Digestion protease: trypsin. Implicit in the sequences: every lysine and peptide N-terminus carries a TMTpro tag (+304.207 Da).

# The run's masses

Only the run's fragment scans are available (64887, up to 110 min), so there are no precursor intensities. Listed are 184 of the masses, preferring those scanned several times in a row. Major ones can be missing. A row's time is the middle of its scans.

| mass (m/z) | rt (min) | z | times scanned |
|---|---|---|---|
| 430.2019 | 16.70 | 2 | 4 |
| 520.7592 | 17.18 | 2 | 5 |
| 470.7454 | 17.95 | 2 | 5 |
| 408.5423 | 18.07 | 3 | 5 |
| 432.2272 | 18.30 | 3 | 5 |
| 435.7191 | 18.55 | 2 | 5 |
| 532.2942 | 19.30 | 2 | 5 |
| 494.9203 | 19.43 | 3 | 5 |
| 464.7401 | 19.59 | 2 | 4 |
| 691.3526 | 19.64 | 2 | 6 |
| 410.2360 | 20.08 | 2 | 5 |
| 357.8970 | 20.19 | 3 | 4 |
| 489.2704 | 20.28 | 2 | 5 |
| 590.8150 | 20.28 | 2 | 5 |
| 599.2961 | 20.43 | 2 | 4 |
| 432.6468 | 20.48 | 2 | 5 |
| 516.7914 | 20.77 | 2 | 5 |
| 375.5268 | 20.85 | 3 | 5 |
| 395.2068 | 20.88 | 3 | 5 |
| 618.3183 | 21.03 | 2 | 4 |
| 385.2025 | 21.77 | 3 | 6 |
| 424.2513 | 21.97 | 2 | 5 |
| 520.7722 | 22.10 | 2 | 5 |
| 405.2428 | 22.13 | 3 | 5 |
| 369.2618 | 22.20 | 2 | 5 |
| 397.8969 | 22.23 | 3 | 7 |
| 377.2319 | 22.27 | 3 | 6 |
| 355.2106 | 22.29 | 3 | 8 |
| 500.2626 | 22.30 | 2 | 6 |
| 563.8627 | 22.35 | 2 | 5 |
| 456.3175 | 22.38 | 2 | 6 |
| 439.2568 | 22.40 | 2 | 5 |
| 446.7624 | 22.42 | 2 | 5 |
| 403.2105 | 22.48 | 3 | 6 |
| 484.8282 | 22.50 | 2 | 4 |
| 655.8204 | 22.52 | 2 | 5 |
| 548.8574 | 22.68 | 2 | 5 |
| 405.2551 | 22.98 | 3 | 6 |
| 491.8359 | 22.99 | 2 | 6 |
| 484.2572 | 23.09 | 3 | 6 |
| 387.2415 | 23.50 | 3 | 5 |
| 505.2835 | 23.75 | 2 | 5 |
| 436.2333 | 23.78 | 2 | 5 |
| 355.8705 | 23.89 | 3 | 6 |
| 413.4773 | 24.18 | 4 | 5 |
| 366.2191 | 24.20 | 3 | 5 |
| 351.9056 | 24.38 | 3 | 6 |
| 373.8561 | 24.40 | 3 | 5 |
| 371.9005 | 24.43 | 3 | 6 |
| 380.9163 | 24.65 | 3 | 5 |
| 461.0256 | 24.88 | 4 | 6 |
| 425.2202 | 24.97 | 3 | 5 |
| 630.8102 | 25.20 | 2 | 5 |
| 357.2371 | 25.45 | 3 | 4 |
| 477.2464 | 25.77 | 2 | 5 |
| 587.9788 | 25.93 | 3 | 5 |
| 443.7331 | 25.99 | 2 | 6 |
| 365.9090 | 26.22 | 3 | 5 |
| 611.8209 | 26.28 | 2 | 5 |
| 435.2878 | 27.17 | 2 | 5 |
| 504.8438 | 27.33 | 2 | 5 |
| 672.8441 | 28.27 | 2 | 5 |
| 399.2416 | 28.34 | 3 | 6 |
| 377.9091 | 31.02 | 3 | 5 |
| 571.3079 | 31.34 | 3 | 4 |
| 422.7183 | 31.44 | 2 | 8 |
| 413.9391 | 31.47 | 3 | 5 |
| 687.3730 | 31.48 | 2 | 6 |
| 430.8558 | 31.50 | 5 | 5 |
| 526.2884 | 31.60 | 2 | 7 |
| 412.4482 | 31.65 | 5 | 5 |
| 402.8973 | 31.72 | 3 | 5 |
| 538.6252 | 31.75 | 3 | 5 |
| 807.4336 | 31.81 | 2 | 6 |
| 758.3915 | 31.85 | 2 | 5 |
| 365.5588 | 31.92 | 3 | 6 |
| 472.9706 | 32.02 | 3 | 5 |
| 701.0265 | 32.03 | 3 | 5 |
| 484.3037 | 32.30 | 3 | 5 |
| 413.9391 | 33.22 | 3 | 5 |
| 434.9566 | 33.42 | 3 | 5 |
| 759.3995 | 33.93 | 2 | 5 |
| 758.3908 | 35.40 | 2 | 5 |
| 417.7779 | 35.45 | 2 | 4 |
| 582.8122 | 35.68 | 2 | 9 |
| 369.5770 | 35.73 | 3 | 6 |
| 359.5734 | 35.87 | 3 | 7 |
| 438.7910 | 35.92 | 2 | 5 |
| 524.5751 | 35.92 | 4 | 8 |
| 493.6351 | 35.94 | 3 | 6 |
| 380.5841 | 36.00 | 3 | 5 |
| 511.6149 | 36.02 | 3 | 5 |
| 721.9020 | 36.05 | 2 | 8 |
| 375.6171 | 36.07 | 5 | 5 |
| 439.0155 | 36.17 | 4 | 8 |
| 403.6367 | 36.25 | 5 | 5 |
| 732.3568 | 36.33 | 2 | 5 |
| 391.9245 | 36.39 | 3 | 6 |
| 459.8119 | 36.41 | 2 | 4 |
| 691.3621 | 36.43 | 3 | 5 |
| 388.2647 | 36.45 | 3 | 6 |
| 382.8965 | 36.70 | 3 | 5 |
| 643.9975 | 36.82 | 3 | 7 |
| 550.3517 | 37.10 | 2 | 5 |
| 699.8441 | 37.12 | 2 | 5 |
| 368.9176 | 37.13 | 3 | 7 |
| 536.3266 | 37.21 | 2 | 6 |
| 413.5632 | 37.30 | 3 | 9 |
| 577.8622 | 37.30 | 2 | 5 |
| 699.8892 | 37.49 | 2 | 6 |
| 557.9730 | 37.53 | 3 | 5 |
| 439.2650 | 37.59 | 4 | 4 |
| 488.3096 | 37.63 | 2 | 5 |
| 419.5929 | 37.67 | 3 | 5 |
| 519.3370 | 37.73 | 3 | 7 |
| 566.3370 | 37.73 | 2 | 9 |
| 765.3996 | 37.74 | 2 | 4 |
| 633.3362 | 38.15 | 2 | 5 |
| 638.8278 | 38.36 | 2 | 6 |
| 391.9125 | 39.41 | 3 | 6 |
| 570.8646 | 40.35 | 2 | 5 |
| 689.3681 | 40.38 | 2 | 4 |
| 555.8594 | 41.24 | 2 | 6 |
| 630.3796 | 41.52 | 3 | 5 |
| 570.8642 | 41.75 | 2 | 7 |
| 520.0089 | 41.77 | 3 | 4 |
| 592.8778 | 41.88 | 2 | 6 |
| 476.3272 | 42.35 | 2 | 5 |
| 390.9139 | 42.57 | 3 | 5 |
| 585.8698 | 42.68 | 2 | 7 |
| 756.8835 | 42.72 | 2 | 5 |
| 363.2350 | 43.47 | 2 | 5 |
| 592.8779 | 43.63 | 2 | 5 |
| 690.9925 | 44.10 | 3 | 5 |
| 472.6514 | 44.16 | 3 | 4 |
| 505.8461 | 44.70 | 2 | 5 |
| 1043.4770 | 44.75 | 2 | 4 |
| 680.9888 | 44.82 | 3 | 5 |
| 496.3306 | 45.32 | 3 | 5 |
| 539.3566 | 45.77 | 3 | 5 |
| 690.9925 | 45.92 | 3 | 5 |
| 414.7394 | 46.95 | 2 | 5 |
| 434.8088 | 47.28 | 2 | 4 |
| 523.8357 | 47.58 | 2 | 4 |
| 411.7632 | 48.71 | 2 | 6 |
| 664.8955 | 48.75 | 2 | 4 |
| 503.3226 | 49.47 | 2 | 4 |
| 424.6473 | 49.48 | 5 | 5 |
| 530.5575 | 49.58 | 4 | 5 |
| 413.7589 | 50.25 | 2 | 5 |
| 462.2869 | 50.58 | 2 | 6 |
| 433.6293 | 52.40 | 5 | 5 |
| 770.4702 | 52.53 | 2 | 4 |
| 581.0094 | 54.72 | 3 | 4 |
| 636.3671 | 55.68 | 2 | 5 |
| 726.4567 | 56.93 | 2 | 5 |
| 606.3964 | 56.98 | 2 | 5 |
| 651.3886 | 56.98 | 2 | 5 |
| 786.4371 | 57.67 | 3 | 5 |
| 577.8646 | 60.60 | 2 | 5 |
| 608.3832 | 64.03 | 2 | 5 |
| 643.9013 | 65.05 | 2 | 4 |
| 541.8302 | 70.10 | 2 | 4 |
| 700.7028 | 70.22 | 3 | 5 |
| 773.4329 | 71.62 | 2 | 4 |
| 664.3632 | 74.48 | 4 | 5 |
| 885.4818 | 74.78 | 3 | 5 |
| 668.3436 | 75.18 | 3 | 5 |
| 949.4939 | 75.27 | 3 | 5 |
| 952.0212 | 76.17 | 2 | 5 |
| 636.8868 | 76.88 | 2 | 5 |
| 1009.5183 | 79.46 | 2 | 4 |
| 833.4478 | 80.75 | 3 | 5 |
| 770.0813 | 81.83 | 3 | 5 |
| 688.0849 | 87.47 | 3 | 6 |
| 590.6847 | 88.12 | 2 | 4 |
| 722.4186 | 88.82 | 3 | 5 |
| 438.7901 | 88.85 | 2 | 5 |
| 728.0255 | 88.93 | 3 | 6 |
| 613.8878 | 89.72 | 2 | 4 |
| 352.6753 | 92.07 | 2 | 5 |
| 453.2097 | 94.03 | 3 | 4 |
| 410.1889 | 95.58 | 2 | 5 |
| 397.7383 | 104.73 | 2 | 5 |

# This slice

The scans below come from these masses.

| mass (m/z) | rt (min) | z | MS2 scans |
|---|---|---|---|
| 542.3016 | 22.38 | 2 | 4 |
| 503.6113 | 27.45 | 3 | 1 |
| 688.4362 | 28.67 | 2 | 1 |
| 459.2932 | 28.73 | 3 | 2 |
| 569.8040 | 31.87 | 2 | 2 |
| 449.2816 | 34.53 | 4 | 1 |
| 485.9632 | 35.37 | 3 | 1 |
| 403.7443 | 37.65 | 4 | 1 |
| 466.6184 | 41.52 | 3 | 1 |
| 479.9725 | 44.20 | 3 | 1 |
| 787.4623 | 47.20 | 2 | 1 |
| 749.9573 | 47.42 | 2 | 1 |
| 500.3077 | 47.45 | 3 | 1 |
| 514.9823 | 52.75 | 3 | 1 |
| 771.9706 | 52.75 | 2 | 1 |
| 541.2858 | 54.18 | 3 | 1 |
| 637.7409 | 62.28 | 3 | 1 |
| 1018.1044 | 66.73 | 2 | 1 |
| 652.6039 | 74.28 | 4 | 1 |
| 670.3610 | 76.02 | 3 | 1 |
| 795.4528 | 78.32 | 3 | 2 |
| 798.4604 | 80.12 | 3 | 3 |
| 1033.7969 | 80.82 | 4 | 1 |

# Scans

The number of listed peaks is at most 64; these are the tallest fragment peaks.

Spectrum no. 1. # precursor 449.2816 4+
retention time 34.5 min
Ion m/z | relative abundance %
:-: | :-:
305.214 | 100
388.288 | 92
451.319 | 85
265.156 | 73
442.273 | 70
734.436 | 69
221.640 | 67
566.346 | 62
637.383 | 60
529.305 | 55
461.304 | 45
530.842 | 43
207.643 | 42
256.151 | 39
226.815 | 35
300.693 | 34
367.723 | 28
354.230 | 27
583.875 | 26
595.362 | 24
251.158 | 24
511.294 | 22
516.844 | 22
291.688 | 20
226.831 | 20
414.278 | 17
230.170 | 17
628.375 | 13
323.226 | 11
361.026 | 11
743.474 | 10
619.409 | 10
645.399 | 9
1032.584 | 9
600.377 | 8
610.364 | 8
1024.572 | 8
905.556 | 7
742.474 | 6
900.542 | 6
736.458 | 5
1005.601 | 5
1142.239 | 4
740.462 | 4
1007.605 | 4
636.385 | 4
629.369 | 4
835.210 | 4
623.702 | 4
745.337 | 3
Peptide: HSVKPADK [almost certain, 99%]
Labelled peaks: 305.214 = cleaved tag | 451.319 = y1 | 265.156 = b2++ | 442.273 = b1 | 734.436 = y4 | 221.640 = b1++ | 566.346 = y2 | 637.383 = y3 | 529.305 = b2 | 530.842 = b4++ | 256.151 = b2-H2O++ | 367.723 = y4++ | 354.230 = b4+++ | 583.875 = y5++ | 511.294 = b2-H2O | 414.278 = a1 | 628.375 = b3 | 619.409 = int. SVK | 600.377 = a3 | 610.364 = b3-H2O

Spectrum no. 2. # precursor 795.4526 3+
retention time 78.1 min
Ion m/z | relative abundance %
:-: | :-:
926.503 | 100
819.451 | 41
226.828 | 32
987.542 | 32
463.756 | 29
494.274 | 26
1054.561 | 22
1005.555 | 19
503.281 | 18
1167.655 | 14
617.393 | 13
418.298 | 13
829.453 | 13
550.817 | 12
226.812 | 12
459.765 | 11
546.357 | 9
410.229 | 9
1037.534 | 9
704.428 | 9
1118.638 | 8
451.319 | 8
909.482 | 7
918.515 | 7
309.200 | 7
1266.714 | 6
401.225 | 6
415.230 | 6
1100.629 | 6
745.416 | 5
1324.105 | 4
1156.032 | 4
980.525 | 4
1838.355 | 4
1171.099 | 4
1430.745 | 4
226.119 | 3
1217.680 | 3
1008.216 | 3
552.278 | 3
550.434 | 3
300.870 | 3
Peptide: IQASDVSLVLQPPQQTSIR [almost certain, 99%]
Labelled peaks: 926.503 = y8 | 819.451 = b5 | 987.542 = b7-H2O | 463.756 = y8++ | 1054.561 = y9 | 1005.555 = b7 | 1167.655 = y10 | 617.393 = b3 | 418.298 = b1 | 829.453 = y7 | 546.357 = b2 | 1037.534 = y9-NH3 | 704.428 = b4 | 1118.638 = b8 | 909.482 = y8-NH3 | 918.515 = b6 | 1266.714 = y11 | 415.230 = y7++ | 1100.629 = b8-H2O | 226.119 = int. QP | 552.278 = int. PPQQT

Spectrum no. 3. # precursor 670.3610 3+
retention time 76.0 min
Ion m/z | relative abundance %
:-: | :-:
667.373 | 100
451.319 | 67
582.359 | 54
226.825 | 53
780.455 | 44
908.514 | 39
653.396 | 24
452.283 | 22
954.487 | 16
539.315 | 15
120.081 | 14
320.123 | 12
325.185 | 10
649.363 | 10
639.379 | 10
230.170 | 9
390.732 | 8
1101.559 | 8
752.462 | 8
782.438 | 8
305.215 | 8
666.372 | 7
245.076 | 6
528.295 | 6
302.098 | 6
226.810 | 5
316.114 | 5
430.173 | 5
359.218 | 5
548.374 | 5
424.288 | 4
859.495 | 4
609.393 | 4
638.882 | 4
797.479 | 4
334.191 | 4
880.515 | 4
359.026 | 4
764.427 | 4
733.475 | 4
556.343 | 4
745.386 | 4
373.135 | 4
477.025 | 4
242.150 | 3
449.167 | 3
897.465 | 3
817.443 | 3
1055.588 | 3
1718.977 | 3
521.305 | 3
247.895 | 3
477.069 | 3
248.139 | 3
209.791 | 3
Peptide: FSQIQFGDEAMK [almost certain, 99%]
Labelled peaks: 667.373 = b3 | 451.319 = y1 | 582.359 = y2 | 780.455 = b4 | 908.514 = b5 | 653.396 = y3 | 452.283 = b1 | 954.487 = y6 | 539.315 = b2 | 120.081 = F immonium | 320.123 = int. FGD | 649.363 = b3-H2O | 639.379 = a3 | 1101.559 = y7 | 752.462 = a4 | 782.438 = y4 | 305.215 = cleaved tag | 245.076 = int. DE | 302.098 = int. GDE | 316.114 = int. DEA | 424.288 = a1 | 880.515 = a5 | 764.427 = y4-H2O | 373.135 = int. GDEA | 242.150 = int. QI | 449.167 = int. FGDE | 897.465 = y5 | 1055.588 = b6 | 521.305 = b2-H2O

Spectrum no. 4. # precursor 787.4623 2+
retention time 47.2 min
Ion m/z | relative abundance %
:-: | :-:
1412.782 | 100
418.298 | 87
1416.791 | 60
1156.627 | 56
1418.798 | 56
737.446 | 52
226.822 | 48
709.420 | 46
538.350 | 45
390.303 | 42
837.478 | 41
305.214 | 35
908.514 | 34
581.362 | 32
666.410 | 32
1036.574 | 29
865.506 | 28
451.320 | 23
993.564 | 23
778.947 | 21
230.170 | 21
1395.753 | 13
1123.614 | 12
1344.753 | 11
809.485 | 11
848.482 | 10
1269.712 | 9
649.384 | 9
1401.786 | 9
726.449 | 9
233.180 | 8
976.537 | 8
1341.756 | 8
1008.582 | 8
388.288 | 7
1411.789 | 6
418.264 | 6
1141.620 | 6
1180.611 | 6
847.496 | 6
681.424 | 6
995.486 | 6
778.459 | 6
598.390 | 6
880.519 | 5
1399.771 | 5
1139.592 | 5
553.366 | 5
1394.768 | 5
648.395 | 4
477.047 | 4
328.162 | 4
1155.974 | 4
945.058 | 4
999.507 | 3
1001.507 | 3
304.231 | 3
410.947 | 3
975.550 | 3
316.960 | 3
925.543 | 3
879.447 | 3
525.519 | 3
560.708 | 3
Peptide: IYQQAQSK [almost certain, 99%]
Labelled peaks: 418.298 = b1 | 1156.627 = y7 | 737.446 = y4 | 709.420 = b3 | 538.350 = y2 | 390.303 = a1 | 837.478 = b4 | 305.214 = cleaved tag | 908.514 = b5 | 581.362 = b2 | 666.410 = y3 | 1036.574 = b6 | 865.506 = y5 | 451.320 = y1 | 993.564 = y6 | 778.947 = precursor-NH3++ | 1123.614 = b7 | 809.485 = a4 | 848.482 = y5-NH3 | 649.384 = y3-NH3 | 976.537 = y6-NH3 | 1008.582 = a6 | 847.496 = y5-H2O | 681.424 = a3 | 778.459 = precursor-H2O++ | 880.519 = a5 | 1139.592 = y7-NH3 | 553.366 = a2 | 648.395 = y3-H2O | 328.162 = int. QQA | 975.550 = y6-H2O

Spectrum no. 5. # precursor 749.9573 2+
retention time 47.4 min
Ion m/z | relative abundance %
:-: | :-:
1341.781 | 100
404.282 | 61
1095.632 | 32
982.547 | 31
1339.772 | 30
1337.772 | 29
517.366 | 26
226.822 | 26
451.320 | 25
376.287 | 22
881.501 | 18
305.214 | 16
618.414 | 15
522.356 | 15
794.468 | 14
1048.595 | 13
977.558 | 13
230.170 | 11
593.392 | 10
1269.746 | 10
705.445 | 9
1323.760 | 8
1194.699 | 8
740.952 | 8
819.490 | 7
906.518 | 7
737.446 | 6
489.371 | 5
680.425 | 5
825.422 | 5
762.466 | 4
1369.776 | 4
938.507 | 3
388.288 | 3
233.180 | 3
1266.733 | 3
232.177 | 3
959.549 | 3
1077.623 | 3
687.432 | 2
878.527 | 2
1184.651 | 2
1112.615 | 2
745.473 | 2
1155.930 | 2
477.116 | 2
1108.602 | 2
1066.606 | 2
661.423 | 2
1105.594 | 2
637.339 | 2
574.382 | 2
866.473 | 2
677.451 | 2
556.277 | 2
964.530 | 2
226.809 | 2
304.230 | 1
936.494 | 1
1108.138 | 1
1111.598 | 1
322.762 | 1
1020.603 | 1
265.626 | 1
Peptide: VITSGGSAAK [almost certain, 99%]
Labelled peaks: 404.282 = b1 | 1095.632 = y9 | 982.547 = y8 | 517.366 = b2 | 451.320 = y1 | 376.287 = a1 | 881.501 = y7 | 305.214 = cleaved tag | 618.414 = b3 | 522.356 = y2 | 794.468 = y6 | 1048.595 = b9 | 977.558 = b8 | 593.392 = y3 | 705.445 = b4 | 740.952 = precursor-H2O++ | 819.490 = b6 | 906.518 = b7 | 737.446 = y5 | 489.371 = a2 | 680.425 = y4 | 762.466 = b5 | 959.549 = b8-H2O | 1077.623 = y9-H2O | 687.432 = b4-H2O | 878.527 = a7 | 677.451 = a4 | 964.530 = y8-H2O | 1020.603 = a9

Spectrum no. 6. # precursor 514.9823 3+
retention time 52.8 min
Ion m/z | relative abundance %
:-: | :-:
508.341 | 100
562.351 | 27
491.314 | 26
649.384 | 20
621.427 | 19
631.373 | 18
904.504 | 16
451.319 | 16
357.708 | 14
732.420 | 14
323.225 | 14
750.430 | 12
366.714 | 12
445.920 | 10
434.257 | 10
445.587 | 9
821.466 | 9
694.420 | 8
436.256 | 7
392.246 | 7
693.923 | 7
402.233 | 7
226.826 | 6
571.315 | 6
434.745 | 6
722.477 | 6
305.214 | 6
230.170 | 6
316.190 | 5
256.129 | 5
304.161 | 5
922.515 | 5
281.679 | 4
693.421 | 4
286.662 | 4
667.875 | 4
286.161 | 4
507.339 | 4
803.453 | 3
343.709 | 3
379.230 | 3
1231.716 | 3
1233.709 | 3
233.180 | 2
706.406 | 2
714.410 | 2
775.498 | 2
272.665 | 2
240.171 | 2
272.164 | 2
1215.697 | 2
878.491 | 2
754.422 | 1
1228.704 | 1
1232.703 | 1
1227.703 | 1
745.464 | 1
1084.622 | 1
Peptide: SVASTATLGK [almost certain, 99%]
Labelled peaks: 508.341 = y2 | 562.351 = b3 | 491.314 = b2 | 649.384 = b4 | 621.427 = y3 | 631.373 = b4-H2O | 904.504 = b7-H2O | 451.319 = y1 | 732.420 = b5-H2O | 750.430 = b5 | 821.466 = b6 | 392.246 = b1 | 722.477 = y4 | 305.214 = cleaved tag | 922.515 = b7 | 803.453 = b6-H2O | 775.498 = y5-H2O

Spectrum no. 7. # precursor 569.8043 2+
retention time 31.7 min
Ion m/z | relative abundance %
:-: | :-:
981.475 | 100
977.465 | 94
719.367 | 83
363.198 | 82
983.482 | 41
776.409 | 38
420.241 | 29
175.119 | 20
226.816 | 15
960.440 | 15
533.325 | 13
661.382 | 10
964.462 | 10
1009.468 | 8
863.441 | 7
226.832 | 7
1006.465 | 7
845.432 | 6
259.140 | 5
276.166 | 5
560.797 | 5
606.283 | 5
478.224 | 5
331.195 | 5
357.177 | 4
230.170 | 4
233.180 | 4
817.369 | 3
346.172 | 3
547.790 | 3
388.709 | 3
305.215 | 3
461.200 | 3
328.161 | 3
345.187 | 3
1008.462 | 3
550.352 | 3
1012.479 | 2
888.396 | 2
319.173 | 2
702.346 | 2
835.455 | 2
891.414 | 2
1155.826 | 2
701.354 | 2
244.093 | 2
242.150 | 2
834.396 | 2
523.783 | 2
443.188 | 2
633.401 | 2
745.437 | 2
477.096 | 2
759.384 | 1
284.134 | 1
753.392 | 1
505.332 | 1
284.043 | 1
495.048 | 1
Peptide: DLQDSTR [almost certain, 99%]
Labelled peaks: 719.367 = y6 | 363.198 = y3 | 776.409 = b4 | 420.241 = b1 | 175.119 = y1 | 533.325 = b2 | 661.382 = b3 | 863.441 = b5 | 845.432 = b5-H2O | 259.140 = y2-NH3 | 276.166 = y2 | 560.797 = precursor-H2O++ | 606.283 = y5 | 478.224 = y4 | 357.177 = int. LQD | 346.172 = y3-NH3 | 305.215 = cleaved tag | 461.200 = y4-NH3 | 345.187 = y3-H2O | 702.346 = y6-NH3 | 701.354 = y6-H2O | 244.093 = int. QD | 242.150 = int. LQ | 759.384 = b4-NH3 | 505.332 = a2

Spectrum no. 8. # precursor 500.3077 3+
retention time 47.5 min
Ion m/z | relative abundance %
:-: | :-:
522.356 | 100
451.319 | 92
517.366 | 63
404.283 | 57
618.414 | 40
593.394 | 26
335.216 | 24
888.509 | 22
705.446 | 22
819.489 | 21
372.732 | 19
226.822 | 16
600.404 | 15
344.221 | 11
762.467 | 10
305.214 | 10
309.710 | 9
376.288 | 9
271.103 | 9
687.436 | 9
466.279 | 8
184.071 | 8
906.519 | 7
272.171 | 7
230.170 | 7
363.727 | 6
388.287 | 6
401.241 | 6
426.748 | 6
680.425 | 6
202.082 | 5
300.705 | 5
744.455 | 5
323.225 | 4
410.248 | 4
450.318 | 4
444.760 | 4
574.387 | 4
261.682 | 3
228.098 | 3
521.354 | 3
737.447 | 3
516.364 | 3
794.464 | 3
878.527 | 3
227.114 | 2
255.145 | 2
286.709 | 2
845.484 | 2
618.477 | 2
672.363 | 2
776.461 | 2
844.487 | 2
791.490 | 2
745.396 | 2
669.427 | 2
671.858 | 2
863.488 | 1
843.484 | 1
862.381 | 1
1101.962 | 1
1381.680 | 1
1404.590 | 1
The same neutral mass as scan 5, at another charge and at about the same time. The peaks in common include that scan's b6, b7, y1, y2, y3, y4, y5 and y6.
Peptide: VITSGGSAAK [almost certain, 99%]
Labelled peaks: 522.356 = y2 | 451.319 = y1 | 517.366 = b2 | 404.283 = b1 | 618.414 = b3 | 593.394 = y3 | 888.509 = b7-H2O | 705.446 = b4 | 819.489 = b6 | 600.404 = b3-H2O | 762.467 = b5 | 305.214 = cleaved tag | 376.288 = a1 | 687.436 = b4-H2O | 184.071 = int. SGG-H2O | 906.519 = b7 | 680.425 = y4 | 202.082 = int. SGG | 744.455 = b5-H2O | 261.682 = y2++ | 737.447 = y5 | 794.464 = y6 | 878.527 = a7 | 776.461 = y6-H2O | 791.490 = a6 | 863.488 = y7-H2O

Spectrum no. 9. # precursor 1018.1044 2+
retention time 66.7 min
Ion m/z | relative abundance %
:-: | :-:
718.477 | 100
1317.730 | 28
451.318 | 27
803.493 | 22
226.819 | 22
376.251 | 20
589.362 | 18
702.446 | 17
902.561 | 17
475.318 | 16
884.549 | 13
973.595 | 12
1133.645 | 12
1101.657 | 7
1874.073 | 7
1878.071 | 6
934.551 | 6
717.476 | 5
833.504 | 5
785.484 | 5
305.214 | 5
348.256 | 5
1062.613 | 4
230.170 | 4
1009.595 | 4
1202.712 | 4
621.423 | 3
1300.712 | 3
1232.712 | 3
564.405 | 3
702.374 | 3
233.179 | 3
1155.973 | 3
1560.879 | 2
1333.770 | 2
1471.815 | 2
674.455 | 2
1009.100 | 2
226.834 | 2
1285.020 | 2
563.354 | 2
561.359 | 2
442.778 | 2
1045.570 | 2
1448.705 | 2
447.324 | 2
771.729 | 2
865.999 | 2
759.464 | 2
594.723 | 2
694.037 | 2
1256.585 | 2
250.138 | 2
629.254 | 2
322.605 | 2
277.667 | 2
Peptide: AVNLTVAQTDPGIK [almost certain, 99%]
Labelled peaks: 718.477 = y4 | 1317.730 = b10 | 451.318 = y1 | 803.493 = b5 | 376.251 = b1 | 589.362 = b3 | 702.446 = b4 | 902.561 = b6 | 475.318 = b2 | 884.549 = b6-H2O | 973.595 = b7 | 1133.645 = y8 | 1101.657 = b8 | 934.551 = y6 | 833.504 = y5 | 785.484 = b5-H2O | 305.214 = cleaved tag | 348.256 = a1 | 1062.613 = y7 | 1009.595 = precursor-NH3++ | 1202.712 = b9 | 621.423 = y3 | 1300.712 = b10-NH3 | 1232.712 = y9 | 564.405 = y2 | 1560.879 = y12 | 1333.770 = y10 | 1471.815 = b12 | 674.455 = a4 | 1009.100 = precursor-H2O++ | 447.324 = a2

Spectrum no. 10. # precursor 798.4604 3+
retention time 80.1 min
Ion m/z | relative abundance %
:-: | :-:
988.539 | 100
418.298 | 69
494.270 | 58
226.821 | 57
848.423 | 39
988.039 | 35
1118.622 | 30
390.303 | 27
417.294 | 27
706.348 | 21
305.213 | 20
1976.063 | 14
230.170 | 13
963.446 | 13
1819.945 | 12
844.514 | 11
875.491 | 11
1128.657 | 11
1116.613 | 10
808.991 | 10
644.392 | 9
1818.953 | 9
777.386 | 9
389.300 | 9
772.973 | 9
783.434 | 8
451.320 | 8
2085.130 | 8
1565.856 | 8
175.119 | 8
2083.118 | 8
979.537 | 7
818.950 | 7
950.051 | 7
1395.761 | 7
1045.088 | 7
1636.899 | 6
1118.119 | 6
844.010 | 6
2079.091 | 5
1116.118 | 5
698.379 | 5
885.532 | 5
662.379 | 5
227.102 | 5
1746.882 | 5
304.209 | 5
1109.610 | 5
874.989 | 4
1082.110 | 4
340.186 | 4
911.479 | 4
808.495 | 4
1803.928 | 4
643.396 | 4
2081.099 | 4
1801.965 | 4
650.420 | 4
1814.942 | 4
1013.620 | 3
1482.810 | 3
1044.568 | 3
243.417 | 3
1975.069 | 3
Peptide: IPELAGIKDAAPDATFR [almost certain, 99%]
Labelled peaks: 988.539 = y16++ | 418.298 = b1 | 494.270 = y4 | 848.423 = y8 | 390.303 = a1 | 706.348 = y6 | 305.213 = cleaved tag | 1976.063 = y16 | 963.446 = y9 | 844.514 = b11++ | 875.491 = y14++ | 808.991 = b10++ | 644.392 = b3 | 777.386 = y7 | 783.434 = y12++ | 1565.856 = y12 | 175.119 = y1 | 979.537 = y16-H2O++ | 818.950 = y13++ | 1395.761 = y10 | 1636.899 = y13 | 698.379 = y10++ | 885.532 = b6 | 227.102 = int. PE | 340.186 = int. PEL

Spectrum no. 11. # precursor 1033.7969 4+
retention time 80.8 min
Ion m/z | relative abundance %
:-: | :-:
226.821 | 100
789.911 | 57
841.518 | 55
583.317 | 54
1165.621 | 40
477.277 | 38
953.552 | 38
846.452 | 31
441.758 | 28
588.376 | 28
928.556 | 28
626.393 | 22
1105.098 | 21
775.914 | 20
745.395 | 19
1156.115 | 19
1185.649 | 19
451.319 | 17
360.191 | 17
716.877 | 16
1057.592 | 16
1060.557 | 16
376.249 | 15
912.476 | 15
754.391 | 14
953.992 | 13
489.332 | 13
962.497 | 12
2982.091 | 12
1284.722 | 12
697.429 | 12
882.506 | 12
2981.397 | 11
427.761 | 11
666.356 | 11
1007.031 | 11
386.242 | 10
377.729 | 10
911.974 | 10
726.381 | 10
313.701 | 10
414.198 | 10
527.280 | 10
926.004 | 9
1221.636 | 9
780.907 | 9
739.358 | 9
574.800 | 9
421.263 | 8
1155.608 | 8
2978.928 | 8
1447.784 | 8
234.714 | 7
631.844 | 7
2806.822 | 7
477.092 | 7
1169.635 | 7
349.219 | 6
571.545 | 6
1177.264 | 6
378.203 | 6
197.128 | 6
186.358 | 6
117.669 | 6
Peptide: AIHAGQAPDPSTGAIMTPVYLTSTYVQESPGVHK [almost certain, 99%]
Labelled peaks: 789.911 = b14++ | 841.518 = y5 | 583.317 = b9++ | 1165.621 = b9 | 477.277 = b7++ | 953.552 = b7 | 846.452 = b15++ | 441.758 = b6++ | 588.376 = y2 | 928.556 = y6 | 626.393 = b3 | 1105.098 = y17++ | 745.395 = b13-H2O++ | 1156.115 = y18++ isotope | 1185.649 = y8 | 451.319 = y1 | 360.191 = int. PVY | 716.877 = b12-H2O++ | 1057.592 = y7 | 1060.557 = b19++ | 376.249 = b1 | 912.476 = b16++ isotope | 754.391 = b13++ | 953.992 = b17-NH3++ | 489.332 = b2 | 962.497 = b17++ | 1284.722 = y9 | 697.429 = b4 | 882.506 = b6 | 666.356 = b11-H2O++ | 1007.031 = y15++ | 377.729 = b5++ | 911.974 = b16++ | 313.701 = b3++ | 414.198 = int. PSTGA | 527.280 = int. PSTGAI | 780.907 = b14-H2O++ | 574.800 = b9-NH3++ | 421.263 = y5++ | 1155.608 = y18++ | 1447.784 = y10 | 631.844 = b10++ | 349.219 = b4++ | 378.203 = int. YLT | 197.128 = int. PV

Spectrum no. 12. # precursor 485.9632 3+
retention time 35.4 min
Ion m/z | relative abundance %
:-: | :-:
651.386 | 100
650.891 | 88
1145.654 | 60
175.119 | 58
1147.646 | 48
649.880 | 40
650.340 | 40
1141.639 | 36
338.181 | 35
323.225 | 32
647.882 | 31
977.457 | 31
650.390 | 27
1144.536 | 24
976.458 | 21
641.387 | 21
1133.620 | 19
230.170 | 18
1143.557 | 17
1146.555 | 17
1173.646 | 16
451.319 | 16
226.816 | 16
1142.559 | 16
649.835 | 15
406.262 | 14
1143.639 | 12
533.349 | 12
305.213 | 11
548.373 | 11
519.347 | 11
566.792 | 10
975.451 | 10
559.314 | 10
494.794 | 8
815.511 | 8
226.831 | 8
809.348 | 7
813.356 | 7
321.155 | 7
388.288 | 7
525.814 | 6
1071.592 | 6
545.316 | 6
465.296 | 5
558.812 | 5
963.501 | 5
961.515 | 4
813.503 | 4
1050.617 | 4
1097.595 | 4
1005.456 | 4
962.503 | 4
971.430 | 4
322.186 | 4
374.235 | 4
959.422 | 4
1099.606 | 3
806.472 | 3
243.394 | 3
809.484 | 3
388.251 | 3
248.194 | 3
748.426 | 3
Peptide: TLNKTDR [highly likely, 90%]
Labelled peaks: 175.119 = y1 | 641.387 = b6++ | 406.262 = b1 | 533.349 = b4++ | 305.213 = cleaved tag | 519.347 = b2 | 525.814 = y6++ | 1050.617 = y6 | 806.472 = y4-NH3

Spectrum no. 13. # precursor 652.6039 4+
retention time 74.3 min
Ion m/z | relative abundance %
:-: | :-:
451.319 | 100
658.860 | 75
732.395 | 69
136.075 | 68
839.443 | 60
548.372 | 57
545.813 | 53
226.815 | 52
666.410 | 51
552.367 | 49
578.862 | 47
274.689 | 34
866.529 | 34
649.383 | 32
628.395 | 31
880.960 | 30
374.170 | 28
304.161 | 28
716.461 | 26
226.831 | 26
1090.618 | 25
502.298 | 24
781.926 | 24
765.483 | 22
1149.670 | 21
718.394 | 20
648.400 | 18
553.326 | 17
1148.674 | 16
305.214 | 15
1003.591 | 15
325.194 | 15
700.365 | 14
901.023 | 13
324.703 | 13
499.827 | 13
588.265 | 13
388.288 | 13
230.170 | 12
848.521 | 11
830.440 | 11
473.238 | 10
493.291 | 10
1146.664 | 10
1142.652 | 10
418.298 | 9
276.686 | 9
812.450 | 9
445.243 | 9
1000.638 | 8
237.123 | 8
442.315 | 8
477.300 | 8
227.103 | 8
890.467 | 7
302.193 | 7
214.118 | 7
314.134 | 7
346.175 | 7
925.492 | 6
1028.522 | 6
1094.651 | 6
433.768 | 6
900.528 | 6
Peptide: TFVLTHSPEFVDTYNTK [almost certain, 99%]
Labelled peaks: 451.319 = y1 | 658.860 = b9++ | 732.395 = b10++ | 136.075 = Y immonium | 839.443 = b12++ | 545.813 = b7++ | 666.410 = y3 | 552.367 = y2 | 866.529 = b5 | 649.383 = y3-NH3 | 880.960 = b13-H2O++ | 374.170 = int. PEF | 1090.618 = b7 | 502.298 = b6++ | 781.926 = b11++ | 765.483 = b4 | 648.400 = y3-H2O | 553.326 = b2 | 305.214 = cleaved tag | 1003.591 = b6 | 325.194 = y3-NH3++ | 324.703 = y3-H2O++ | 588.265 = int. PEFVD | 848.521 = b5-H2O | 830.440 = b12-H2O++ | 473.238 = int. PEFV | 493.291 = b6-H2O++ | 276.686 = y2++ | 812.450 = y4-NH3 | 227.103 = int. PE | 314.134 = int. SPE | 1028.522 = b15++

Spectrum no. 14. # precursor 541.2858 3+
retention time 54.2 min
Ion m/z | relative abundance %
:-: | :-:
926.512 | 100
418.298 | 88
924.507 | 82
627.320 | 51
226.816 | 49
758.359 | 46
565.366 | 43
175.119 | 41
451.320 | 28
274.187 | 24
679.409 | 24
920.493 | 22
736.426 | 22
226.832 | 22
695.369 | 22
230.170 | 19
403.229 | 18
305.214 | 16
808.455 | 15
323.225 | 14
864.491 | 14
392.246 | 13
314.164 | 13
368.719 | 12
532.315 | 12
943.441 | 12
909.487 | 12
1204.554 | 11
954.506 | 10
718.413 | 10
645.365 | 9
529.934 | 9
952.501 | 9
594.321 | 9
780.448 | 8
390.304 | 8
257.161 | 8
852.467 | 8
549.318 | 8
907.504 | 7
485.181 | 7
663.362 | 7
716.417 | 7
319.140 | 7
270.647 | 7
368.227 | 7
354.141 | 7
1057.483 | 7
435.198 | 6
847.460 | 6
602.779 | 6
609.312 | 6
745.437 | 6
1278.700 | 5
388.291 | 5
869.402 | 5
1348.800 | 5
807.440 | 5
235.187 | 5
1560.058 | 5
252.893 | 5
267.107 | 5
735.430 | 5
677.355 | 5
Peptide: LFNGQMSHEVR [almost certain, 99%]
Labelled peaks: 418.298 = b1 | 627.320 = y5 | 758.359 = y6 | 565.366 = b2 | 175.119 = y1 | 274.187 = y2 | 679.409 = b3 | 736.426 = b4 | 403.229 = y3 | 305.214 = cleaved tag | 864.491 = b5 | 314.164 = y5++ | 943.441 = y8 | 1204.554 = y10 | 718.413 = b4-H2O | 390.304 = a1 | 257.161 = y2-NH3 | 485.181 = int. MSHE | 319.140 = int. FNG | 270.647 = y4++ | 354.141 = int. SHE | 1057.483 = y9 | 435.198 = y7-NH3++ | 847.460 = b5-NH3 | 602.779 = y10++ | 609.312 = y5-H2O | 267.107 = int. HE

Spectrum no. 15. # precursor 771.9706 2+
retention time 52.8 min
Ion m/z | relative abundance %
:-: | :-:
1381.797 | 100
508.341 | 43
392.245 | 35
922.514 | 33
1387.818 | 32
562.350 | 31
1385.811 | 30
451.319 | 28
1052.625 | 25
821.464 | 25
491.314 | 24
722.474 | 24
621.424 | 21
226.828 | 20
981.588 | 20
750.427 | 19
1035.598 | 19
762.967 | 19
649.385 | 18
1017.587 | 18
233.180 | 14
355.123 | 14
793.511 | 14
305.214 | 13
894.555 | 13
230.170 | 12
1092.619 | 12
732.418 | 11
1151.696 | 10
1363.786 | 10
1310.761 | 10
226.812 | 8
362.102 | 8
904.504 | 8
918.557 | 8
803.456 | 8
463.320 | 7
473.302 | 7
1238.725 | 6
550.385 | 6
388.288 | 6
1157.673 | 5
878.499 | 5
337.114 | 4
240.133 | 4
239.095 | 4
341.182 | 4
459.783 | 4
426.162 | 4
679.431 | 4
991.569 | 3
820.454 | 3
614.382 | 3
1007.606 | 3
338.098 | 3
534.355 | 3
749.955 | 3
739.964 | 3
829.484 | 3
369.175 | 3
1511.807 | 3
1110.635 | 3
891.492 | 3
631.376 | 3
The same neutral mass as scan 6, at another charge and at about the same time. Shared peaks include that scan's b4, b5, b6, b7, y1, y2, y3 and y4.
Peptide: SVASTATLGK [almost certain, 99%]
Labelled peaks: 508.341 = y2 | 392.245 = b1 | 922.514 = b7 | 562.350 = b3 | 451.319 = y1 | 1052.625 = y8 | 821.464 = b6 | 491.314 = b2 | 722.474 = y4 | 621.424 = y3 | 981.588 = y7 | 750.427 = b5 | 1035.598 = b8 | 762.967 = precursor-H2O++ | 649.385 = b4 | 1017.587 = b8-H2O | 793.511 = y5 | 305.214 = cleaved tag | 894.555 = y6 | 1092.619 = b9 | 732.418 = b5-H2O | 1151.696 = y9 | 904.504 = b7-H2O | 803.456 = b6-H2O | 463.320 = a2 | 473.302 = b2-H2O | 1007.606 = a8 | 534.355 = a3 | 631.376 = b4-H2O

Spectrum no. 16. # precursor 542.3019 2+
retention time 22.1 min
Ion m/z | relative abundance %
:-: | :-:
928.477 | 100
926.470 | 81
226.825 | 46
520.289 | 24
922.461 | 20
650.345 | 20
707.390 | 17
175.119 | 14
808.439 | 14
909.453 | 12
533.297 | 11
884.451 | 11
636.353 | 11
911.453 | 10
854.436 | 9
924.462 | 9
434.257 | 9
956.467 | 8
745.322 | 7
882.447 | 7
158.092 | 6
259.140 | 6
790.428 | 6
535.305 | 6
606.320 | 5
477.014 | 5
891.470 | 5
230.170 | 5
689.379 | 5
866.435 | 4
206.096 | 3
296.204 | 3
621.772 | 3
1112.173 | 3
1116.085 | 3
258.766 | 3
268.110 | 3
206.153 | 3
Peptide: ETTATTR [almost certain, 99%]
Labelled peaks: 650.345 = y6 | 707.390 = b4 | 175.119 = y1 | 808.439 = b5 | 533.297 = precursor-H2O++ | 636.353 = b3 | 434.257 = b1 | 158.092 = y1-NH3 | 259.140 = y2-NH3 | 790.428 = b5-H2O | 535.305 = b2 | 891.470 = b6-H2O | 689.379 = b4-H2O

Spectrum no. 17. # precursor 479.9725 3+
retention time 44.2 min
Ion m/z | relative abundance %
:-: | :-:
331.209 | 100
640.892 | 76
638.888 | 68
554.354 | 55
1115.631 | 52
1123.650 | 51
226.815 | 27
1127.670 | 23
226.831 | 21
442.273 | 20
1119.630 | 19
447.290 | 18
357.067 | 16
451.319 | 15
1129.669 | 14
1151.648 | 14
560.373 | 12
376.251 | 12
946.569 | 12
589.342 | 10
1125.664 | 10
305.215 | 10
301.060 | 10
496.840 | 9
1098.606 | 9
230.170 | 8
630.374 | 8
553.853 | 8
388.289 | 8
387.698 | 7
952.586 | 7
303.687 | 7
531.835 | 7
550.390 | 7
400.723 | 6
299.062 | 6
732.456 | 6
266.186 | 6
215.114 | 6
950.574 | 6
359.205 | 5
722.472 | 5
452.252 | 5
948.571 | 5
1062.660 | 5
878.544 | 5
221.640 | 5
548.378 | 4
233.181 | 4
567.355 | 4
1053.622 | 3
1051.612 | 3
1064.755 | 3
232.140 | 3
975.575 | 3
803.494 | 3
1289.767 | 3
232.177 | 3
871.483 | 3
Peptide: AAIKDVGR [highly likely, 85%] / AALKDVGR [less likely, 10%]
The sequence fits with Ile and with Leu.
Labelled peaks for the first candidate: 331.209 = y3 | 554.354 = b5++ | 447.290 = b2 | 560.373 = b3 | 376.251 = b1 | 305.215 = cleaved tag | 496.840 = b4++ | 531.835 = y7++ | 732.456 = int. AIKD | 215.114 = y2-NH3 | 1062.660 = y7 | 878.544 = y5 | 232.140 = y2

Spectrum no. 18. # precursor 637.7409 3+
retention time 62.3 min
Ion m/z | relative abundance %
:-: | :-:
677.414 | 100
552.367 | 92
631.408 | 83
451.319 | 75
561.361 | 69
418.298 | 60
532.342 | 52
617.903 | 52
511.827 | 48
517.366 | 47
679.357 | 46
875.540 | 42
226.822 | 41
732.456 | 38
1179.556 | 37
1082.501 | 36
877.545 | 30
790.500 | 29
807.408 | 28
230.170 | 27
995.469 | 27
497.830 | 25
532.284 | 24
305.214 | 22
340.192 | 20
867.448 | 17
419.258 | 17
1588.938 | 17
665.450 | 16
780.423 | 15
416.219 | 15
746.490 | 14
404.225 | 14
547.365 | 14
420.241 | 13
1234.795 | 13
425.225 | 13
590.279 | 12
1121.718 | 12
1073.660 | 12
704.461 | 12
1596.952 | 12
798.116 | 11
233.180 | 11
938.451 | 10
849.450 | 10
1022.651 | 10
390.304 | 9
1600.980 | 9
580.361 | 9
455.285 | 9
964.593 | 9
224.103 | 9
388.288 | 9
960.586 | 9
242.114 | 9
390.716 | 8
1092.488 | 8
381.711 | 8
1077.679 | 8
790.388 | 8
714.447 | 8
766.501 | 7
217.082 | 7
Peptide: DKGIVLPEK [almost certain, 99%]
Labelled peaks: 677.414 = y3 | 451.319 = y1 | 561.361 = b5++ | 617.903 = b6++ | 511.827 = b4++ | 790.500 = y4 | 305.214 = cleaved tag | 746.490 = y8++ | 420.241 = b1 | 1234.795 = b6 | 1121.718 = b5 | 1022.651 = b4 | 580.361 = y2 | 455.285 = b3++

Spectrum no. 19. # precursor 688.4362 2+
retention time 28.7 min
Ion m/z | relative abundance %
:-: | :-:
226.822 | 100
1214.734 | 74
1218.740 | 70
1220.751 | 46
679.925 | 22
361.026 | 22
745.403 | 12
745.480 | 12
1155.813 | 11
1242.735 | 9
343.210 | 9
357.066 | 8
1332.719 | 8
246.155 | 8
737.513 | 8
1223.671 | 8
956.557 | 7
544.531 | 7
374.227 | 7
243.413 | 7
Peptide: KQPAPAR [highly likely, 90%]
Labelled peaks: 679.925 = precursor-NH3++ | 343.210 = y3 | 246.155 = y2 | 737.513 = b1

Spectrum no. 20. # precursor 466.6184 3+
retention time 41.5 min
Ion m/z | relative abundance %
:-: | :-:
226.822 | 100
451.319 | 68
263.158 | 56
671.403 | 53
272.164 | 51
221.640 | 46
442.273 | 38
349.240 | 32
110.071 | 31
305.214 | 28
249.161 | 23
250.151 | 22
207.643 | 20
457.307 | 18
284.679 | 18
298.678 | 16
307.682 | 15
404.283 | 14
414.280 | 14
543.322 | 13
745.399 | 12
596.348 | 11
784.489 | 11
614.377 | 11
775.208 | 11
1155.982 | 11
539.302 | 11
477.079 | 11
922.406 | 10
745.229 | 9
Peptide: HTAIGYK [almost certain, 99%]
Labelled peaks: 451.319 = y1 | 263.158 = b2-H2O++ | 671.403 = y3 | 272.164 = b2++ | 221.640 = b1++ | 442.273 = b1 | 110.071 = H immonium | 305.214 = cleaved tag | 298.678 = b3-H2O++ | 307.682 = b3++ | 414.280 = a1 | 543.322 = b2 | 596.348 = b3-H2O | 784.489 = y4 | 614.377 = y2

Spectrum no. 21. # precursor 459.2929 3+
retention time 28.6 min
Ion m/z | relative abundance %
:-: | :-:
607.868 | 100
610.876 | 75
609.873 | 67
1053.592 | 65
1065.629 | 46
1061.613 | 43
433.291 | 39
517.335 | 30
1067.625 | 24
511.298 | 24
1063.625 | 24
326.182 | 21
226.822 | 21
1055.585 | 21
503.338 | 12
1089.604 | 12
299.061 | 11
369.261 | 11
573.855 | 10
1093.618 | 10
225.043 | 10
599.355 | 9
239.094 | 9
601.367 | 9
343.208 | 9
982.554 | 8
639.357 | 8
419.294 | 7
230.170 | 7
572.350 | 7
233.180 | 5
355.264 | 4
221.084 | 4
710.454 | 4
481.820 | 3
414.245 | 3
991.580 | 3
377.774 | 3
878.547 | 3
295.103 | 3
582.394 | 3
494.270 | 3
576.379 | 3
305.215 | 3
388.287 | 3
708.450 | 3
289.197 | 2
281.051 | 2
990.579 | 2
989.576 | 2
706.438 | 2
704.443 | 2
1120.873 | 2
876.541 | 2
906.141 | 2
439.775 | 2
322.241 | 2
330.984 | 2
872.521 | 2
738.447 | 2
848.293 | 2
Peptide: KQPAPAR [almost certain, 98%]
Labelled peaks: 433.291 = b2++ | 517.335 = b4++ | 511.298 = y5 | 326.182 = y3-NH3 | 369.261 = b1++ | 343.208 = y3 | 639.357 = y6 | 481.820 = b3++ | 414.245 = y4 | 494.270 = y5-NH3 | 305.215 = cleaved tag

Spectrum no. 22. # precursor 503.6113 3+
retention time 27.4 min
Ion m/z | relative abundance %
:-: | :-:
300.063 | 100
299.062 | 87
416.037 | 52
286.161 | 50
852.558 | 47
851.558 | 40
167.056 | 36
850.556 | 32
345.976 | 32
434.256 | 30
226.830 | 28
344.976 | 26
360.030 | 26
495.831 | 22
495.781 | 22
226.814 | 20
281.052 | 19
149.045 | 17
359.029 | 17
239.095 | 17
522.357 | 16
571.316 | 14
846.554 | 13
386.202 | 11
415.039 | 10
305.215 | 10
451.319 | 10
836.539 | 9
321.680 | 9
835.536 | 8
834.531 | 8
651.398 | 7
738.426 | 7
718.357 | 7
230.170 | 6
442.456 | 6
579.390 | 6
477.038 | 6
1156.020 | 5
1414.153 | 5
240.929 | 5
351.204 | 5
Peptide: EHAESEAK [almost certain, 99%]
Labelled peaks: 286.161 = b2++ | 434.256 = b1 | 522.357 = y2 | 571.316 = b2 | 386.202 = b4++ | 305.215 = cleaved tag | 451.319 = y1 | 321.680 = b3++ | 651.398 = y3 | 738.426 = y4

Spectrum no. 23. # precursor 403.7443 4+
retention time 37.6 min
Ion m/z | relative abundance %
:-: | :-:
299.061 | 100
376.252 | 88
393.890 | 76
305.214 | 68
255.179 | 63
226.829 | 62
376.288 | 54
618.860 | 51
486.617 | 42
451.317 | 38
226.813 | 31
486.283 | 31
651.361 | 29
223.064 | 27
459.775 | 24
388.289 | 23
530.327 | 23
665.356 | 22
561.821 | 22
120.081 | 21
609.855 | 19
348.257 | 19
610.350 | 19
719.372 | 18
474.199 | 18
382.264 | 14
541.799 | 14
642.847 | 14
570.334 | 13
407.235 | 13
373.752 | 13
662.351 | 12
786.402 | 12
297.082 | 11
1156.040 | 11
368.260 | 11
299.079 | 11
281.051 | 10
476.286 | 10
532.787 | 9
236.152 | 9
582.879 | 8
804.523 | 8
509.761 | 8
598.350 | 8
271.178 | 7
Peptide: APGFGDRRK [more likely than not, 75%]
Labelled peaks: 376.252 = b1 | 305.214 = cleaved tag | 255.179 = y3+++ | 618.860 = y8++ | 451.317 = y1 | 459.775 = y5-NH3++ | 530.327 = b3 | 561.821 = y7-NH3++ | 120.081 = F immonium | 609.855 = y8-H2O++ | 348.257 = a1 | 610.350 = y8-NH3++ | 474.199 = int. PGFGD | 382.264 = y3++ | 570.334 = y7++ | 373.752 = y3-NH3++

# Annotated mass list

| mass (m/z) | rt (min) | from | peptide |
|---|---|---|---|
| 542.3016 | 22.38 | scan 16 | ETTATTR |
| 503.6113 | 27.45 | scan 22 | EHAESEAK |
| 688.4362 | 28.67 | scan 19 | KQPAPAR |
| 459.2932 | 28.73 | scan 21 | KQPAPAR |
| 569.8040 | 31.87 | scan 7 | DLQDSTR |
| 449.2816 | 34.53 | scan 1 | HSVKPADK |
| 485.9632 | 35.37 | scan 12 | TLNKTDR |
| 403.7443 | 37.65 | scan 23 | APGFGDRRK (uncertain) |
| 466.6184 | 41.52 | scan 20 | HTAIGYK |
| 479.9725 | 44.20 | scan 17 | AAIKDVGR |
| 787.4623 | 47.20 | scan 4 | IYQQAQSK |
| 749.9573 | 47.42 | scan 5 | VITSGGSAAK |
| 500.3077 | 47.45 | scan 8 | VITSGGSAAK |
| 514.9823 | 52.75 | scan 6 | SVASTATLGK |
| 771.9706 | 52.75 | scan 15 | SVASTATLGK |
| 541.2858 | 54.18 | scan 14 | LFNGQMSHEVR |
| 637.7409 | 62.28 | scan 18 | DKGIVLPEK |
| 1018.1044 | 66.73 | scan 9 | AVNLTVAQTDPGIK |
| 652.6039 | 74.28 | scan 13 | TFVLTHSPEFVDTYNTK |
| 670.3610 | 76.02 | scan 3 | FSQIQFGDEAMK |
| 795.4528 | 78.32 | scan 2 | IQASDVSLVLQPPQQTSIR |
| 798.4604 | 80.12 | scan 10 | IPELAGIKDAAPDATFR |
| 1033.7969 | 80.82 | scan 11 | AIHAGQAPDPSTGAIMTPVYLTSTYVQESPGVHK |